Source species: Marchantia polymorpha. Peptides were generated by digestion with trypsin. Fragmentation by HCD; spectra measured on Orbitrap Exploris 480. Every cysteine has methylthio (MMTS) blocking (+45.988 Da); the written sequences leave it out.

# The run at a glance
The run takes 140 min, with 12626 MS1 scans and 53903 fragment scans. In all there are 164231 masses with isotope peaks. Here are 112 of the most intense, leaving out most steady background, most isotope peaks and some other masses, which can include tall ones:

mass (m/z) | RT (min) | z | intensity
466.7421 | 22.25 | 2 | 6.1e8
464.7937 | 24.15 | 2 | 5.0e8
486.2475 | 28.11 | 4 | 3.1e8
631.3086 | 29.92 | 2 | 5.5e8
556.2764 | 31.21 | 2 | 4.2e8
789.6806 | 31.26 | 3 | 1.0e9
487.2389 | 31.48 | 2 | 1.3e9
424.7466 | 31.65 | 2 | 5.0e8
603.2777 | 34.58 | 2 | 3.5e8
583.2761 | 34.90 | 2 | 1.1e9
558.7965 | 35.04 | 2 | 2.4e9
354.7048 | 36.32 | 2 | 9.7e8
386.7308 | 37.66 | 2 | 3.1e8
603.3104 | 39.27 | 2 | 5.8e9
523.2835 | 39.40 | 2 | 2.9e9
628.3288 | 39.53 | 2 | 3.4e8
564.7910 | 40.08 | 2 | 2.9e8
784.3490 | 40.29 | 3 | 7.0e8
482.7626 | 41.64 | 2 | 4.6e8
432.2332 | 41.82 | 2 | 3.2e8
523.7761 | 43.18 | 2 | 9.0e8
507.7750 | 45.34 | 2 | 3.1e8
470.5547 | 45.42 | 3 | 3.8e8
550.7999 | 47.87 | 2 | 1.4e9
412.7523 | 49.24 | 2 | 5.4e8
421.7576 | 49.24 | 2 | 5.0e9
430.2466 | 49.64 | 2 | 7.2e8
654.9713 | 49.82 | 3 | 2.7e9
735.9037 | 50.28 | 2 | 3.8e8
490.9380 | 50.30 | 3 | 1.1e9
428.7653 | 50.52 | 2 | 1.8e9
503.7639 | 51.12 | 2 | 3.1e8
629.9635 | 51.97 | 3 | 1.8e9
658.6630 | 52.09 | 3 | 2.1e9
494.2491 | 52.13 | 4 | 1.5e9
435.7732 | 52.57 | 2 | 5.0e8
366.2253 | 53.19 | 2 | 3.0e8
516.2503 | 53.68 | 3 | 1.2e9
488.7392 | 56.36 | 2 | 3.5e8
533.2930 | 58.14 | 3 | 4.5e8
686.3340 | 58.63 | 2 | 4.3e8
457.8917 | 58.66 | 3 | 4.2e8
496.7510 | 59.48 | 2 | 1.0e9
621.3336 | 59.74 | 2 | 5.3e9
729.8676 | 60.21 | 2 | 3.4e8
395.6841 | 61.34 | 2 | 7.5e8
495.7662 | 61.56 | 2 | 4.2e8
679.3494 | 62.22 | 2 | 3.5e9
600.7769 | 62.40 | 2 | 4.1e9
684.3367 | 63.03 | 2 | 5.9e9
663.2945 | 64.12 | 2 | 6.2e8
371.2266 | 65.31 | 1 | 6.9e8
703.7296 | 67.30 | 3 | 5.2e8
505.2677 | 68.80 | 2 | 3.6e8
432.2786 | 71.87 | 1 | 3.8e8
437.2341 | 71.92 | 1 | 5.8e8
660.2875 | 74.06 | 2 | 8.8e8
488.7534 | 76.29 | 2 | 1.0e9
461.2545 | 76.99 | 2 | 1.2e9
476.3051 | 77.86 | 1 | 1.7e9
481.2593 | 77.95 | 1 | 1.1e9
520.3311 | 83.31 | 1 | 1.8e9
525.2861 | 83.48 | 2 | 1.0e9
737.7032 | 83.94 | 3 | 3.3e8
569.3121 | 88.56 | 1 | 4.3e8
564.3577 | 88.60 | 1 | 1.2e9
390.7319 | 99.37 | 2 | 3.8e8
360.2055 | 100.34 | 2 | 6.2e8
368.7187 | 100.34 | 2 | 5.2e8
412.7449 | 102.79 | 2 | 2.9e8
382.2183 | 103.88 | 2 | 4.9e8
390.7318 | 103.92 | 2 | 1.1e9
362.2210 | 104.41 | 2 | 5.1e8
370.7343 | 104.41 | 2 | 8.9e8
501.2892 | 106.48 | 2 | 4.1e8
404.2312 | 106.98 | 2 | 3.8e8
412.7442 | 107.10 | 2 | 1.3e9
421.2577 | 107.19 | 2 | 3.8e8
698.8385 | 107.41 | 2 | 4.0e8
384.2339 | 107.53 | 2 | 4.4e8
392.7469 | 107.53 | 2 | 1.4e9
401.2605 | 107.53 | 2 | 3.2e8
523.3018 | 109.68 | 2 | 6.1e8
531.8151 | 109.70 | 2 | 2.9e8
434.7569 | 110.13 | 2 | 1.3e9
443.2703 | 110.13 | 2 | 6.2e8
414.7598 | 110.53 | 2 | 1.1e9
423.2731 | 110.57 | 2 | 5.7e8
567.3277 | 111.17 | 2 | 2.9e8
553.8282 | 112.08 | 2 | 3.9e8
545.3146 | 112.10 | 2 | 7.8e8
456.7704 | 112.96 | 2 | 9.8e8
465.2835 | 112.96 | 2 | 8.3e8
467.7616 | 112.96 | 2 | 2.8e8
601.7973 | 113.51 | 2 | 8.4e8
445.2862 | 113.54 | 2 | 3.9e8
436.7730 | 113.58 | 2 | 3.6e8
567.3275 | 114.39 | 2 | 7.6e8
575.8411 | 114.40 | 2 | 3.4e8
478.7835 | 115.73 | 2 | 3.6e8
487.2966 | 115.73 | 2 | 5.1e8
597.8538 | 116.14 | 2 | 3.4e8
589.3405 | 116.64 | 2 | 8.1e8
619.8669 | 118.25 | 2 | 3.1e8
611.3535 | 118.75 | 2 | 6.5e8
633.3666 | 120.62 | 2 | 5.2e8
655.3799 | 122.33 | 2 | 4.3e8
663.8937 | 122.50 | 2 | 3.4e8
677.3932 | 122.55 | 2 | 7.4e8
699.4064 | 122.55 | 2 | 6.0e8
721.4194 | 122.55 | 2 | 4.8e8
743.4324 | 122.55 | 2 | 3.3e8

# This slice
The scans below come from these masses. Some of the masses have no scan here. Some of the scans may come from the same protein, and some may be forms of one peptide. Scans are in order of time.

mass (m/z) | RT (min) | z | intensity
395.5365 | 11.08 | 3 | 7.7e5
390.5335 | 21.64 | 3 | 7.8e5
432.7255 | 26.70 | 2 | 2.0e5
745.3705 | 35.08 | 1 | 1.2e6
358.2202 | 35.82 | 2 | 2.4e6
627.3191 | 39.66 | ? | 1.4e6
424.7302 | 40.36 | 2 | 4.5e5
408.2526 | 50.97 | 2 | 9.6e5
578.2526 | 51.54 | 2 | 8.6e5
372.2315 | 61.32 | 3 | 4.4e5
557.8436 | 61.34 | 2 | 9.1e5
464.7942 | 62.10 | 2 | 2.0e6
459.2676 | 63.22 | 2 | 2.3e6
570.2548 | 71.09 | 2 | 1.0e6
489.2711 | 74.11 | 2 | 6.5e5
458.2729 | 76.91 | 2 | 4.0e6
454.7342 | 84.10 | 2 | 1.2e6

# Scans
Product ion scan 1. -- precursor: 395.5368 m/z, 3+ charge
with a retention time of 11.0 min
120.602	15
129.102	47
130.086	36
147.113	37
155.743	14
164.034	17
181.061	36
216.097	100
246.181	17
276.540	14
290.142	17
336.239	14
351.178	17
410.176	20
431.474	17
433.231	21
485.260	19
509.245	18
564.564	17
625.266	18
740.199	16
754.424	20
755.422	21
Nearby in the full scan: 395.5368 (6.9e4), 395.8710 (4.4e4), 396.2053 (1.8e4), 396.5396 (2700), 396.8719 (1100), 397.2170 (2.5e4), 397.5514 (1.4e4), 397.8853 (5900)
Peak annotations:
m/z 216.097: b2
m/z 129.102: y1-H2O
m/z 147.113: y1
m/z 130.086: y1-NH3
m/z 433.231: y8-NH3++
m/z 754.424: y7
m/z 410.176: internal SAHN
m/z 485.260: y9++
m/z 351.178: internal HNV
m/z 246.181: y2
Suggested sequence: SQSQSAHNVVK (80%)

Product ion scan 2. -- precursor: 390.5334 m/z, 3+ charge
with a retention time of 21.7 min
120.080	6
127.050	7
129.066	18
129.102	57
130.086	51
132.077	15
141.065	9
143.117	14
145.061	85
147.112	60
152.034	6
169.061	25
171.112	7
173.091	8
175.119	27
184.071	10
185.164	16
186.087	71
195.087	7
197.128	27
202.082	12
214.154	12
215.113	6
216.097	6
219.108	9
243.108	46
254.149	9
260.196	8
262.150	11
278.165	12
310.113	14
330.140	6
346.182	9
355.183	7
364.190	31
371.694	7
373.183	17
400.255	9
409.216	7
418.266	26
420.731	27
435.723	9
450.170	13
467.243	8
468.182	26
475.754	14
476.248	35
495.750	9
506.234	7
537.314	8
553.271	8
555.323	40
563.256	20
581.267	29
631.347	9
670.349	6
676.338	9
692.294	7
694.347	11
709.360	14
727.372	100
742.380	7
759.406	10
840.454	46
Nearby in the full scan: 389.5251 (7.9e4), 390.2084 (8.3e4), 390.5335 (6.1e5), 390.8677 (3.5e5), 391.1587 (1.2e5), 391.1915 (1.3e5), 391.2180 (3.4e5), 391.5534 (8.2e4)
Peak annotations:
m/z 727.372: y7
m/z 145.061: b2
m/z 186.087: internal GQ
m/z 147.112: y1
m/z 129.102: y1-H2O
m/z 130.086: y1-NH3
m/z 840.454: y8
m/z 243.108: internal GGQ
m/z 555.323: y5
m/z 476.248: y9-NH3++
m/z 364.190: y7++
m/z 420.731: y8++
m/z 418.266: y4
m/z 475.754: y9-H2O++
m/z 143.117: internal IG-CO
m/z 709.360: y7-H2O
m/z 310.113: internal GDH
m/z 278.165: y5++
m/z 202.082: b3
m/z 184.071: b3-H2O
m/z 400.255: y4-H2O
m/z 537.314: y5-H2O
m/z 260.196: y2
m/z 355.183: y7-H2O++
m/z 409.216: internal HGTI
m/z 195.087: internal HG
m/z 171.112: internal IG
m/z 127.050: b2-H2O
m/z 670.349: y6
m/z 330.140: b4
Suggested sequence: SGGQIGDHGTIK (99%)

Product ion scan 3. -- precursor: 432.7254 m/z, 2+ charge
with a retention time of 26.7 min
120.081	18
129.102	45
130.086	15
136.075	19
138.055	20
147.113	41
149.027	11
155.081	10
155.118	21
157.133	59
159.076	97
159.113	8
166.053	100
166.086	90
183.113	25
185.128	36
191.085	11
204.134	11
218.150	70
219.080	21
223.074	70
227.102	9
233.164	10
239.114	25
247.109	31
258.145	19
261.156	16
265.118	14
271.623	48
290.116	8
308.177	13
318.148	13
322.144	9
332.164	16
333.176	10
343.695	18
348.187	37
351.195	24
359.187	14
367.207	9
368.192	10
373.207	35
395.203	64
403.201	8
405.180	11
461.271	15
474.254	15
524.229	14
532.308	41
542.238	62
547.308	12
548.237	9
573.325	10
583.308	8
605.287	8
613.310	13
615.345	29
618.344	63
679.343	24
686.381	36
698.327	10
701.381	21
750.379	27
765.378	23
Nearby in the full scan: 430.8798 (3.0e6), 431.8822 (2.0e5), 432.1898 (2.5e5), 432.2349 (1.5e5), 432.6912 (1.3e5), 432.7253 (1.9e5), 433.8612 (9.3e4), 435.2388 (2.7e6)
Peak annotations:
m/z 218.150: y2
m/z 618.344: y6
m/z 129.102: y1-H2O
m/z 147.113: y1
m/z 247.109: b2
m/z 183.113: b2-CH4SO
m/z 765.378: y7
m/z 701.381: y7-CH4SO
m/z 130.086: y1-NH3
m/z 318.148: b3
m/z 547.308: y5
m/z 333.176: y3
m/z 583.308: b6-CH4SO
Suggested sequence: VM(ox)ALTDAK (90%)

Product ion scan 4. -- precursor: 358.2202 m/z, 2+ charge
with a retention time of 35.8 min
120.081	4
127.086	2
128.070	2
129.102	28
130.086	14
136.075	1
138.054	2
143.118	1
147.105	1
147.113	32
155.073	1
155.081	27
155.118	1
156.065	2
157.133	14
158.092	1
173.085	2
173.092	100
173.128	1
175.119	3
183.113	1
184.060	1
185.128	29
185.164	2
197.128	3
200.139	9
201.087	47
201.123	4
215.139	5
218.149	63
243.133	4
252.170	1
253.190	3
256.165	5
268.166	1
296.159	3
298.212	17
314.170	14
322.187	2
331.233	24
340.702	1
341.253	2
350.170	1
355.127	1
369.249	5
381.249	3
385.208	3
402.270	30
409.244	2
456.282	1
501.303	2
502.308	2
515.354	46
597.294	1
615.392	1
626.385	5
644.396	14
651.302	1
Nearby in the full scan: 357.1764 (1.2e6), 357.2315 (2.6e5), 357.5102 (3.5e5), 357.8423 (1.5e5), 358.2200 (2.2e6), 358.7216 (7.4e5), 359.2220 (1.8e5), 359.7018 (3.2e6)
Peak annotations:
m/z 173.092: a2
m/z 218.149: y2
m/z 201.087: b2
m/z 515.354: y5
m/z 147.113: y1
m/z 402.270: y4
m/z 185.128: internal LA
m/z 129.102: y1-H2O
m/z 331.233: y3
m/z 298.212: internal LAI
m/z 130.086: y1-NH3
m/z 157.133: internal LA-CO
m/z 314.170: b3
m/z 644.396: y6
m/z 200.139: y2-H2O
m/z 369.249: internal LAIA
m/z 256.165: internal AIA
m/z 215.139: internal EL-CO
m/z 626.385: y6-H2O
m/z 201.123: y2-NH3
m/z 243.133: internal EL
m/z 385.208: b4
m/z 296.159: b3-H2O
Suggested sequence: AELAIAK (99%)

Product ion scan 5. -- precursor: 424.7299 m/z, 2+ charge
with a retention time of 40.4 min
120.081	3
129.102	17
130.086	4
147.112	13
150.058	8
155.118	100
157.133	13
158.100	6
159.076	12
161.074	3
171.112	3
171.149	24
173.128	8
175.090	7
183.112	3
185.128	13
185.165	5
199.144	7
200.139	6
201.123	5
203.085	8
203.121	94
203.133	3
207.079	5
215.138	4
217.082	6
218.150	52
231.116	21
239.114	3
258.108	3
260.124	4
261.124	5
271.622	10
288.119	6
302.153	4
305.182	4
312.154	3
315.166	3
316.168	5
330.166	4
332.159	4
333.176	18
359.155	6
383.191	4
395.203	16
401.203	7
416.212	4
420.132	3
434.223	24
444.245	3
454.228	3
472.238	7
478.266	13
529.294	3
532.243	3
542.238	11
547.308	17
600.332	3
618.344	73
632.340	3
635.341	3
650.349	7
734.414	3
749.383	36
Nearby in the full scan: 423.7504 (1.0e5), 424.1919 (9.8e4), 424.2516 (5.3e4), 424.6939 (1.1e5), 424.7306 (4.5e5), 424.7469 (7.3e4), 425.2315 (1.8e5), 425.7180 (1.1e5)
Against scan 3, the neutral mass is about 15.99 Da lighter. Shared peaks include that scan's y1, y2, y3, y5 and y6. Moved by the same mass: scan 3's b2 to 231.116, b3 to 302.153, y7 to 749.383.
Peak annotations:
m/z 203.121: a2
m/z 618.344: y6
m/z 218.150: y2
m/z 749.383: y7
m/z 434.223: y4
m/z 231.116: b2
m/z 333.176: y3
m/z 129.102: y1-H2O
m/z 547.308: y5
m/z 185.128: internal AL
m/z 157.133: internal AL-CO
m/z 147.112: y1
m/z 203.085: internal MA
m/z 175.090: internal MA-CO
m/z 401.203: internal ALTD
m/z 217.082: internal TD
m/z 288.119: internal TDA
m/z 200.139: y2-H2O
m/z 316.168: internal MAL
m/z 201.123: y2-NH3
m/z 302.153: b3
m/z 130.086: y1-NH3
m/z 416.212: precursor-NH3++
m/z 330.166: internal LTD
m/z 215.138: internal LT
m/z 315.166: y3-H2O
m/z 600.332: y6-H2O
m/z 529.294: y5-H2O
m/z 312.154: internal LTD-H2O
Suggested sequence: VMALTDAK (99%)

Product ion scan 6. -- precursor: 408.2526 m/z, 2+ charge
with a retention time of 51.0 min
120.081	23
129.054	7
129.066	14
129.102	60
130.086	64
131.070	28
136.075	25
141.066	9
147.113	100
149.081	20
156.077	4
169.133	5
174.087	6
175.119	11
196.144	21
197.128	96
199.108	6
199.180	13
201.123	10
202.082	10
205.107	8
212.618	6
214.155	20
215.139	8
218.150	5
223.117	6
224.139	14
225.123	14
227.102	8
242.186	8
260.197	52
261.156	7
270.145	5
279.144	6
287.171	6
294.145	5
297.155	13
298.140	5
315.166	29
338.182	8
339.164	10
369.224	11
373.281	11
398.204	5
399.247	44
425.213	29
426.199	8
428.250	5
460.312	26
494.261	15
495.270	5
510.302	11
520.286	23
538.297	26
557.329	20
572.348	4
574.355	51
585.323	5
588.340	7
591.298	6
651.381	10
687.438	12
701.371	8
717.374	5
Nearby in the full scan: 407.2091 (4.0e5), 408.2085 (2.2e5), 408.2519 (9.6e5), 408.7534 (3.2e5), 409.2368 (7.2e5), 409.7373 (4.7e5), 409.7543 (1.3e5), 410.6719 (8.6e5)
Peak annotations:
m/z 147.113: y1
m/z 130.086: y1-NH3
m/z 129.102: y1-H2O
m/z 260.197: y2
m/z 574.355: y5
m/z 399.247: precursor-H2O++
m/z 425.213: b4-H2O
m/z 315.166: internal LNS
m/z 460.312: y4
m/z 538.297: b5-H2O
m/z 214.155: a2
m/z 557.329: y5-NH3
m/z 225.123: b2-NH3
m/z 224.139: b2-H2O
m/z 297.155: internal LNS-H2O
m/z 687.438: y6
m/z 373.281: y3
m/z 201.123: internal SL
m/z 202.082: internal NS
m/z 651.381: b6-H2O
m/z 339.164: b3-NH3
m/z 338.182: b3-H2O
m/z 242.186: y2-H2O
m/z 426.199: b4-NH3
m/z 174.087: internal NS-CO
m/z 428.250: internal LNSL
Suggested sequence: QLNSLLK (99%)

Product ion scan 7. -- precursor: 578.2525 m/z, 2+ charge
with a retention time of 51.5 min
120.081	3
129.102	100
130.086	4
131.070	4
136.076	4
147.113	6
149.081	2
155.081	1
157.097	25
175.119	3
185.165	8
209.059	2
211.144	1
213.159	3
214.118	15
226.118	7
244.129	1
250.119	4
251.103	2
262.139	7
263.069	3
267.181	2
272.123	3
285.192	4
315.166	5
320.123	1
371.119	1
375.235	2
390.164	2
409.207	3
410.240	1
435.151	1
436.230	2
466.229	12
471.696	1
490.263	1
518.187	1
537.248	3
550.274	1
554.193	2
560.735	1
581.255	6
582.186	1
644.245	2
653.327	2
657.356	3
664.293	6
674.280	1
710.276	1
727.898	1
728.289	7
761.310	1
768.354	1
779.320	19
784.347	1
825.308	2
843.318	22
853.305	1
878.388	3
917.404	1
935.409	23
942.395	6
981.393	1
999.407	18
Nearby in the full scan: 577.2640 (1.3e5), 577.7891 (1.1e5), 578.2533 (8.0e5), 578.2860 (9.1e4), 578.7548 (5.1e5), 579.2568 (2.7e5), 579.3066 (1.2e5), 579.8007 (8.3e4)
Peak annotations:
m/z 129.102: a2
m/z 157.097: b2
m/z 935.409: y9-CH4SO
m/z 843.318: y7
m/z 779.320: y7-CH4SO
m/z 999.407: y9
m/z 214.118: b3
m/z 466.229: y4
m/z 728.289: y6
m/z 262.139: y2
m/z 581.255: y5
m/z 147.113: y1
m/z 664.293: y6-CH4SO
m/z 130.086: y1-NH3
m/z 120.081: immonium F
m/z 878.388: y8-CH4SO
m/z 409.207: y3
m/z 272.123: internal GVD
m/z 263.069: internal DM(ox)
m/z 825.308: y7-H2O
m/z 435.151: internal DGFD
m/z 471.696: y8++
m/z 244.129: y2-H2O
m/z 710.276: y6-H2O
m/z 981.393: y9-H2O
m/z 320.123: internal DGF
Suggested sequence: GVGVDM(ox)DGFDK (99%)

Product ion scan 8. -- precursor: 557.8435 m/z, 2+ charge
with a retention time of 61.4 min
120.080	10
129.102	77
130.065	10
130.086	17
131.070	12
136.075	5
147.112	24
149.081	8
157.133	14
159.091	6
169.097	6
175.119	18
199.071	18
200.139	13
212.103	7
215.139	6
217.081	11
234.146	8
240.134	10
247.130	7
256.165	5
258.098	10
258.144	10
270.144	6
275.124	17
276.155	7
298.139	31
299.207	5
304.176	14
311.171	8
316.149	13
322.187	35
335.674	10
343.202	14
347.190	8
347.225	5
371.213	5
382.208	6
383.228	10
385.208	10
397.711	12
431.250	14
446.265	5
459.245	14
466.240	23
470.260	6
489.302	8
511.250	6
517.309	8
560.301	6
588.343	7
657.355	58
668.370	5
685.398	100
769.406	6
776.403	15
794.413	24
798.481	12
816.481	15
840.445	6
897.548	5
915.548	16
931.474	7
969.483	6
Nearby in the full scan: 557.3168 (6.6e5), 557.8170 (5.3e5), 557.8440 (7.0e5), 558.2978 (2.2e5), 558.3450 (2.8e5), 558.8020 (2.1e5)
Peak annotations:
m/z 129.102: y1-H2O
m/z 147.112: y1
m/z 130.086: y1-NH3
m/z 915.548: y9
m/z 816.481: y8
m/z 200.139: b2
m/z 234.146: y2
m/z 489.302: y5
m/z 299.207: b3
m/z 347.225: y3
Suggested sequence: AKVDLVAALSK (90%)

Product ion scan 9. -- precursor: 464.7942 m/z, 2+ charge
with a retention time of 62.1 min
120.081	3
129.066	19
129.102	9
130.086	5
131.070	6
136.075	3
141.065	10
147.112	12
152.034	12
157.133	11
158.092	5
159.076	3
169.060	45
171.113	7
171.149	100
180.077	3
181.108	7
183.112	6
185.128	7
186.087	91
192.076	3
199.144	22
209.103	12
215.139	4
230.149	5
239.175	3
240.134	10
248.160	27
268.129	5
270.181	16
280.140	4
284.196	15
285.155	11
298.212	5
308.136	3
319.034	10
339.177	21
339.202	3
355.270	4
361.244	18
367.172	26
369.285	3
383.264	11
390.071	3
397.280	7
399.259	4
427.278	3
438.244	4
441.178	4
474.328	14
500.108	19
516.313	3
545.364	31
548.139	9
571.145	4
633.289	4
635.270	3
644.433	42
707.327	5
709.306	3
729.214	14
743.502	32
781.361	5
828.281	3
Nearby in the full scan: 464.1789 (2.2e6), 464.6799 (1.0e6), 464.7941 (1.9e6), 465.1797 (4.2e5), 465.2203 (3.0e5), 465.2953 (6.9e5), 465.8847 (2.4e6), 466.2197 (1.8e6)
Peak annotations:
m/z 171.149: internal VV-CO
m/z 186.087: b2
m/z 169.060: b2-NH3
m/z 644.433: y6
m/z 743.502: y7
m/z 545.364: y5
m/z 248.160: y2
m/z 199.144: internal VV
m/z 361.244: y3
m/z 270.181: internal VVA
m/z 284.196: internal VAL
m/z 474.328: y4
m/z 147.112: y1
m/z 285.155: b3
m/z 383.264: internal VVAL
m/z 157.133: internal AL-CO
m/z 129.102: y1-H2O
m/z 397.280: internal VALL
m/z 185.128: internal AL
m/z 171.113: internal VA
m/z 158.092: a2
m/z 230.149: y2-H2O
m/z 268.129: b3-NH3
m/z 298.212: internal ALL
m/z 130.086: y1-NH3
m/z 399.259: internal ALLT
m/z 215.139: internal LT
m/z 427.278: y8-H2O++
Suggested sequence: GQVVALLTK (99%)

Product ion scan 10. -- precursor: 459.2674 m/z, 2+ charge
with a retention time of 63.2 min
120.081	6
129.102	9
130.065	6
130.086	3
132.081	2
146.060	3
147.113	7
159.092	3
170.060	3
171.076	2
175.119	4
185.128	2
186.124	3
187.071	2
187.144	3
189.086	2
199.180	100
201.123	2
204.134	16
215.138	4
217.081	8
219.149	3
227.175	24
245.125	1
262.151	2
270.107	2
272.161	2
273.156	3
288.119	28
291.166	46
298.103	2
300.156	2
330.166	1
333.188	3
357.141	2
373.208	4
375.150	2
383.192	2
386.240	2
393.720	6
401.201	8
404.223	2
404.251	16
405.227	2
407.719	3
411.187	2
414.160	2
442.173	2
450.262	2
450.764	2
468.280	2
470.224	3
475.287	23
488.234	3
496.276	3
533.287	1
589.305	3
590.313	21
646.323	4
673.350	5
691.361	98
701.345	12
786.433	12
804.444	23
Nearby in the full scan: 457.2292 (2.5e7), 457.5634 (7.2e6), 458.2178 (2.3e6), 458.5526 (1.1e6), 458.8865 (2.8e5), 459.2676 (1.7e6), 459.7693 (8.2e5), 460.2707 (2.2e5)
Peak annotations:
m/z 199.180: a2
m/z 691.361: y7
m/z 291.166: y3
m/z 288.119: internal TDA
m/z 227.175: b2
m/z 804.444: y8
m/z 475.287: y5
m/z 590.313: y6
m/z 204.134: y2
m/z 404.251: y4
m/z 786.433: y8-H2O
m/z 129.102: y1-H2O
m/z 217.081: internal TD
m/z 401.201: internal LTDA
m/z 147.113: y1
m/z 393.720: y8-H2O++
m/z 673.350: y7-H2O
m/z 215.138: internal LT
m/z 130.086: y1-NH3
m/z 273.156: y3-H2O
m/z 187.144: internal LT-CO
m/z 186.124: y2-H2O
m/z 496.276: b5-H2O
m/z 187.071: internal DA
m/z 272.161: internal ALS
m/z 189.086: internal TD-CO
m/z 300.156: internal DAL
m/z 386.240: y4-H2O
m/z 450.764: precursor-H2O++ iso1
m/z 450.262: precursor-H2O++
m/z 201.123: internal LS
m/z 185.128: internal AL
m/z 270.107: internal TDA-H2O
m/z 330.166: internal LTD
Suggested sequence: LLTDALSGK (99%)

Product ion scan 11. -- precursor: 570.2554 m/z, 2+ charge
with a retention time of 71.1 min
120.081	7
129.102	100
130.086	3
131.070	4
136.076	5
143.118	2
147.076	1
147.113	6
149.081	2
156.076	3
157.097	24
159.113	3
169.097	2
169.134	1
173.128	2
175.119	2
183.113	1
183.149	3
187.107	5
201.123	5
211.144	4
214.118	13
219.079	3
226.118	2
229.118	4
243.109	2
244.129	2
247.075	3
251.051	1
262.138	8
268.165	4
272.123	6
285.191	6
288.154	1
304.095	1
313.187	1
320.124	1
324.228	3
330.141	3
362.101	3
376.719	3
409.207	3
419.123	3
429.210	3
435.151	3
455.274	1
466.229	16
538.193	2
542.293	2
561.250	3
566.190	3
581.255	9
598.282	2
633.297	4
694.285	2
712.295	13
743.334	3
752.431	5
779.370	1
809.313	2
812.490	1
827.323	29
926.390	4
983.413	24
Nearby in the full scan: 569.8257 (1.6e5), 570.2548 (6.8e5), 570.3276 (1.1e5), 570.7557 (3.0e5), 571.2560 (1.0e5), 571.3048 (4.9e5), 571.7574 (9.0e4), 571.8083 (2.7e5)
Compared with scan 7, this peptide measures about 15.99 Da lighter. Shared peaks include scan 7's b2, b3, y1, y2, y3, y4 and y5. Moved by the same mass: scan 7's y6 to 712.295, y7 to 827.323, y9 to 983.413.
Peak annotations:
m/z 129.102: a2
m/z 827.323: y7
m/z 983.413: y9
m/z 157.097: b2
m/z 466.229: y4
m/z 712.295: y6
m/z 214.118: b3
m/z 581.255: y5
m/z 262.138: y2
m/z 120.081: immonium F
m/z 285.191: a4
m/z 272.123: internal GVD
m/z 147.113: y1
m/z 926.390: y8
m/z 419.123: internal DMDG
m/z 362.101: internal DMD
m/z 219.079: internal DM-CO
m/z 247.075: internal DM
m/z 561.250: precursor-H2O++
m/z 409.207: y3
m/z 130.086: y1-NH3
m/z 435.151: internal DGFD
m/z 244.129: y2-H2O
m/z 694.285: y6-H2O
m/z 809.313: y7-H2O
m/z 304.095: internal MDG
m/z 313.187: b4
m/z 320.124: internal DGF
Suggested sequence: GVGVDMDGFDK (99%)

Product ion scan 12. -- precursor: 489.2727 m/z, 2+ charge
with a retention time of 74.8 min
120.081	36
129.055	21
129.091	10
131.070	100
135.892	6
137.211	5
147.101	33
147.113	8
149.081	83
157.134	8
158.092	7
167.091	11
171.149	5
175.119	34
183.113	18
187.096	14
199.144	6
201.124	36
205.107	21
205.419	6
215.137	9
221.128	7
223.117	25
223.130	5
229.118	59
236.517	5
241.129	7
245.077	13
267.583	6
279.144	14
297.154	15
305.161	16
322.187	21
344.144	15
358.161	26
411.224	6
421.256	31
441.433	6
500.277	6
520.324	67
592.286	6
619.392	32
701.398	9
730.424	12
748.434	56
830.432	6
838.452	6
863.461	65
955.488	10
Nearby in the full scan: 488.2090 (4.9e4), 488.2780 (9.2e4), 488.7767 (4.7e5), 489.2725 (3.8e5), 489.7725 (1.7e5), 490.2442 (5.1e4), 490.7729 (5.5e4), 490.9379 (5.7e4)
Peak annotations: no ion series assigned
Suggested sequence: no reliable match

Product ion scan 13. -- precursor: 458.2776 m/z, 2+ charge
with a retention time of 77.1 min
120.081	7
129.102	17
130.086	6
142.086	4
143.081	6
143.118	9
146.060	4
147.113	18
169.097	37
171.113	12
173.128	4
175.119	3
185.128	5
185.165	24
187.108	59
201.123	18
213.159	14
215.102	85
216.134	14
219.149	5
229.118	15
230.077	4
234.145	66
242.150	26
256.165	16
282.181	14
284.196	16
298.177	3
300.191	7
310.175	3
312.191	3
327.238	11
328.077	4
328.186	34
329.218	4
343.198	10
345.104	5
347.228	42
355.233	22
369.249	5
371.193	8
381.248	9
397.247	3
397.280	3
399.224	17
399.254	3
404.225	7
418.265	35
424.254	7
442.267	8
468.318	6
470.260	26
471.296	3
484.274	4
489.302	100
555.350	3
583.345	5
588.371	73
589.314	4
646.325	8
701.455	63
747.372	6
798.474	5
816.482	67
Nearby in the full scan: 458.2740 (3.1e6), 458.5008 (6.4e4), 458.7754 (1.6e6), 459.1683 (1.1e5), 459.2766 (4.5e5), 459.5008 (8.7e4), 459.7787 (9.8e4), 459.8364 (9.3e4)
Relative to scan 8, this peptide measures about 199.13 Da lighter. Recurring here: that scan's y1, y2, y3, y5 and y8.
Peak annotations:
m/z 489.302: y5
m/z 215.102: b2
m/z 588.371: y6
m/z 816.482: y8
m/z 234.145: y2
m/z 701.455: y7
m/z 187.108: a2
m/z 347.228: y3
m/z 418.265: y4
m/z 328.186: b3
m/z 242.150: internal VAA
m/z 185.165: internal LV-CO
m/z 355.233: internal LVAA
m/z 201.123: y4-NH3++
m/z 147.113: y1
m/z 399.224: internal DLVA
m/z 129.102: y1-H2O
m/z 256.165: internal AAL
m/z 284.196: internal LVA
m/z 229.118: internal DL
m/z 213.159: internal LV
m/z 216.134: y2-H2O
m/z 171.113: internal VA
m/z 343.198: internal AALS
m/z 143.118: internal VA-CO
m/z 300.191: a3
m/z 143.081: internal AA
m/z 130.086: y1-NH3
m/z 185.128: internal AL
m/z 798.474: y8-H2O
m/z 329.218: y3-H2O
m/z 310.175: b3-H2O
m/z 471.296: y5-H2O
Suggested sequence: VDLVAALSK (99%)

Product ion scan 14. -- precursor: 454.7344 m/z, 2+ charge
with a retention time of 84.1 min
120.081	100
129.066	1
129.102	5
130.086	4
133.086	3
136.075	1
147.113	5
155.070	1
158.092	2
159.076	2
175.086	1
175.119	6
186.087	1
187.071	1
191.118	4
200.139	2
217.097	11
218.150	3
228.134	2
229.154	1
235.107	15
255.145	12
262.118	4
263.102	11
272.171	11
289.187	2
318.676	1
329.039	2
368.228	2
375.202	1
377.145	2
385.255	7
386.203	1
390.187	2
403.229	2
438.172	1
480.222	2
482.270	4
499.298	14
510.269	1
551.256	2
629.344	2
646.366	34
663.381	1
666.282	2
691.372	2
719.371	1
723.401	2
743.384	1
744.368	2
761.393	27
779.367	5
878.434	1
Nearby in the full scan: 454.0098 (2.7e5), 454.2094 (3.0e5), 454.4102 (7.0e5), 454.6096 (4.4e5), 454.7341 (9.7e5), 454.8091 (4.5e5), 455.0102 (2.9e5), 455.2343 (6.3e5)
Peak annotations:
m/z 120.081: immonium F
m/z 646.366: y5
m/z 761.393: y6
m/z 235.107: a2
m/z 499.298: y4
m/z 255.145: y2-NH3
m/z 272.171: y2
m/z 263.102: b2
m/z 385.255: y3
m/z 175.119: y1
m/z 262.118: internal FN
m/z 482.270: y4-NH3
m/z 744.368: y6-NH3
m/z 377.145: internal DFN
m/z 629.344: y5-NH3
m/z 200.139: internal NL-CO
m/z 158.092: y1-NH3
m/z 368.228: y3-NH3
m/z 228.134: internal NL
m/z 743.384: y6-H2O
m/z 375.202: internal FNL
Suggested sequence: FDFNLPR (99%)

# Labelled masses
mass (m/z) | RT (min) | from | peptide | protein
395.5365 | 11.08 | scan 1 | SQSQSAHNVVK (uncertain) | Probable alanine--tRNA ligase, chloroplastic (A0A176WPA5), if the peptide is right
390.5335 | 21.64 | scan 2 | SGGQIGDHGTIK | Probable alanine--tRNA ligase, chloroplastic (A0A176WPA5)
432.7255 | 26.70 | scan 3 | VM(ox)ALTDAK | Probable alanine--tRNA ligase, chloroplastic (A0A176WPA5)
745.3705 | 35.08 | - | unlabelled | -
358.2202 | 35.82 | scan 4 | AELAIAK | Probable alanine--tRNA ligase, chloroplastic (A0A176WPA5)
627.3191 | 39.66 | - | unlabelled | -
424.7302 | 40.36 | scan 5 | VMALTDAK | Probable alanine--tRNA ligase, chloroplastic (A0A176WPA5)
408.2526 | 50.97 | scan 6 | QLNSLLK | Probable alanine--tRNA ligase, chloroplastic (A0A176WPA5)
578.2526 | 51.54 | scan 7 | GVGVDM(ox)DGFDK | Probable alanine--tRNA ligase, chloroplastic (A0A176WPA5)
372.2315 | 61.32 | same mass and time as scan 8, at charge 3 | AKVDLVAALSK | Probable alanine--tRNA ligase, chloroplastic (A0A176WPA5)
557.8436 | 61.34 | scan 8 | AKVDLVAALSK | Probable alanine--tRNA ligase, chloroplastic (A0A176WPA5)
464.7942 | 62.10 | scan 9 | GQVVALLTK | Probable alanine--tRNA ligase, chloroplastic (A0A176WPA5)
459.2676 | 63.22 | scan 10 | LLTDALSGK | Probable alanine--tRNA ligase, chloroplastic (A0A176WPA5)
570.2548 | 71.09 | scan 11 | GVGVDMDGFDK | Probable alanine--tRNA ligase, chloroplastic (A0A176WPA5)
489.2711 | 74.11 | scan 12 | unlabelled | -
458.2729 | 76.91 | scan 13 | VDLVAALSK | Probable alanine--tRNA ligase, chloroplastic (A0A176WPA5)
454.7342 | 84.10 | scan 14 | FDFNLPR | Probable alanine--tRNA ligase, chloroplastic (A0A176WPA5)

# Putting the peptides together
- Scans 2, 3, 4, 5, 6, 7, 8, 9, 10, 11, 13 and 14: 10 peptides of Probable alanine--tRNA ligase, chloroplastic (AXG93_1864s1150, A0A176WPA5). These scans cover residues 461-469, 506-516, 562-570, 596-607, 696-702, 730-737, 816-822, 851-857 and 972-982 of its 984 residues. Scan 1 may belong here too.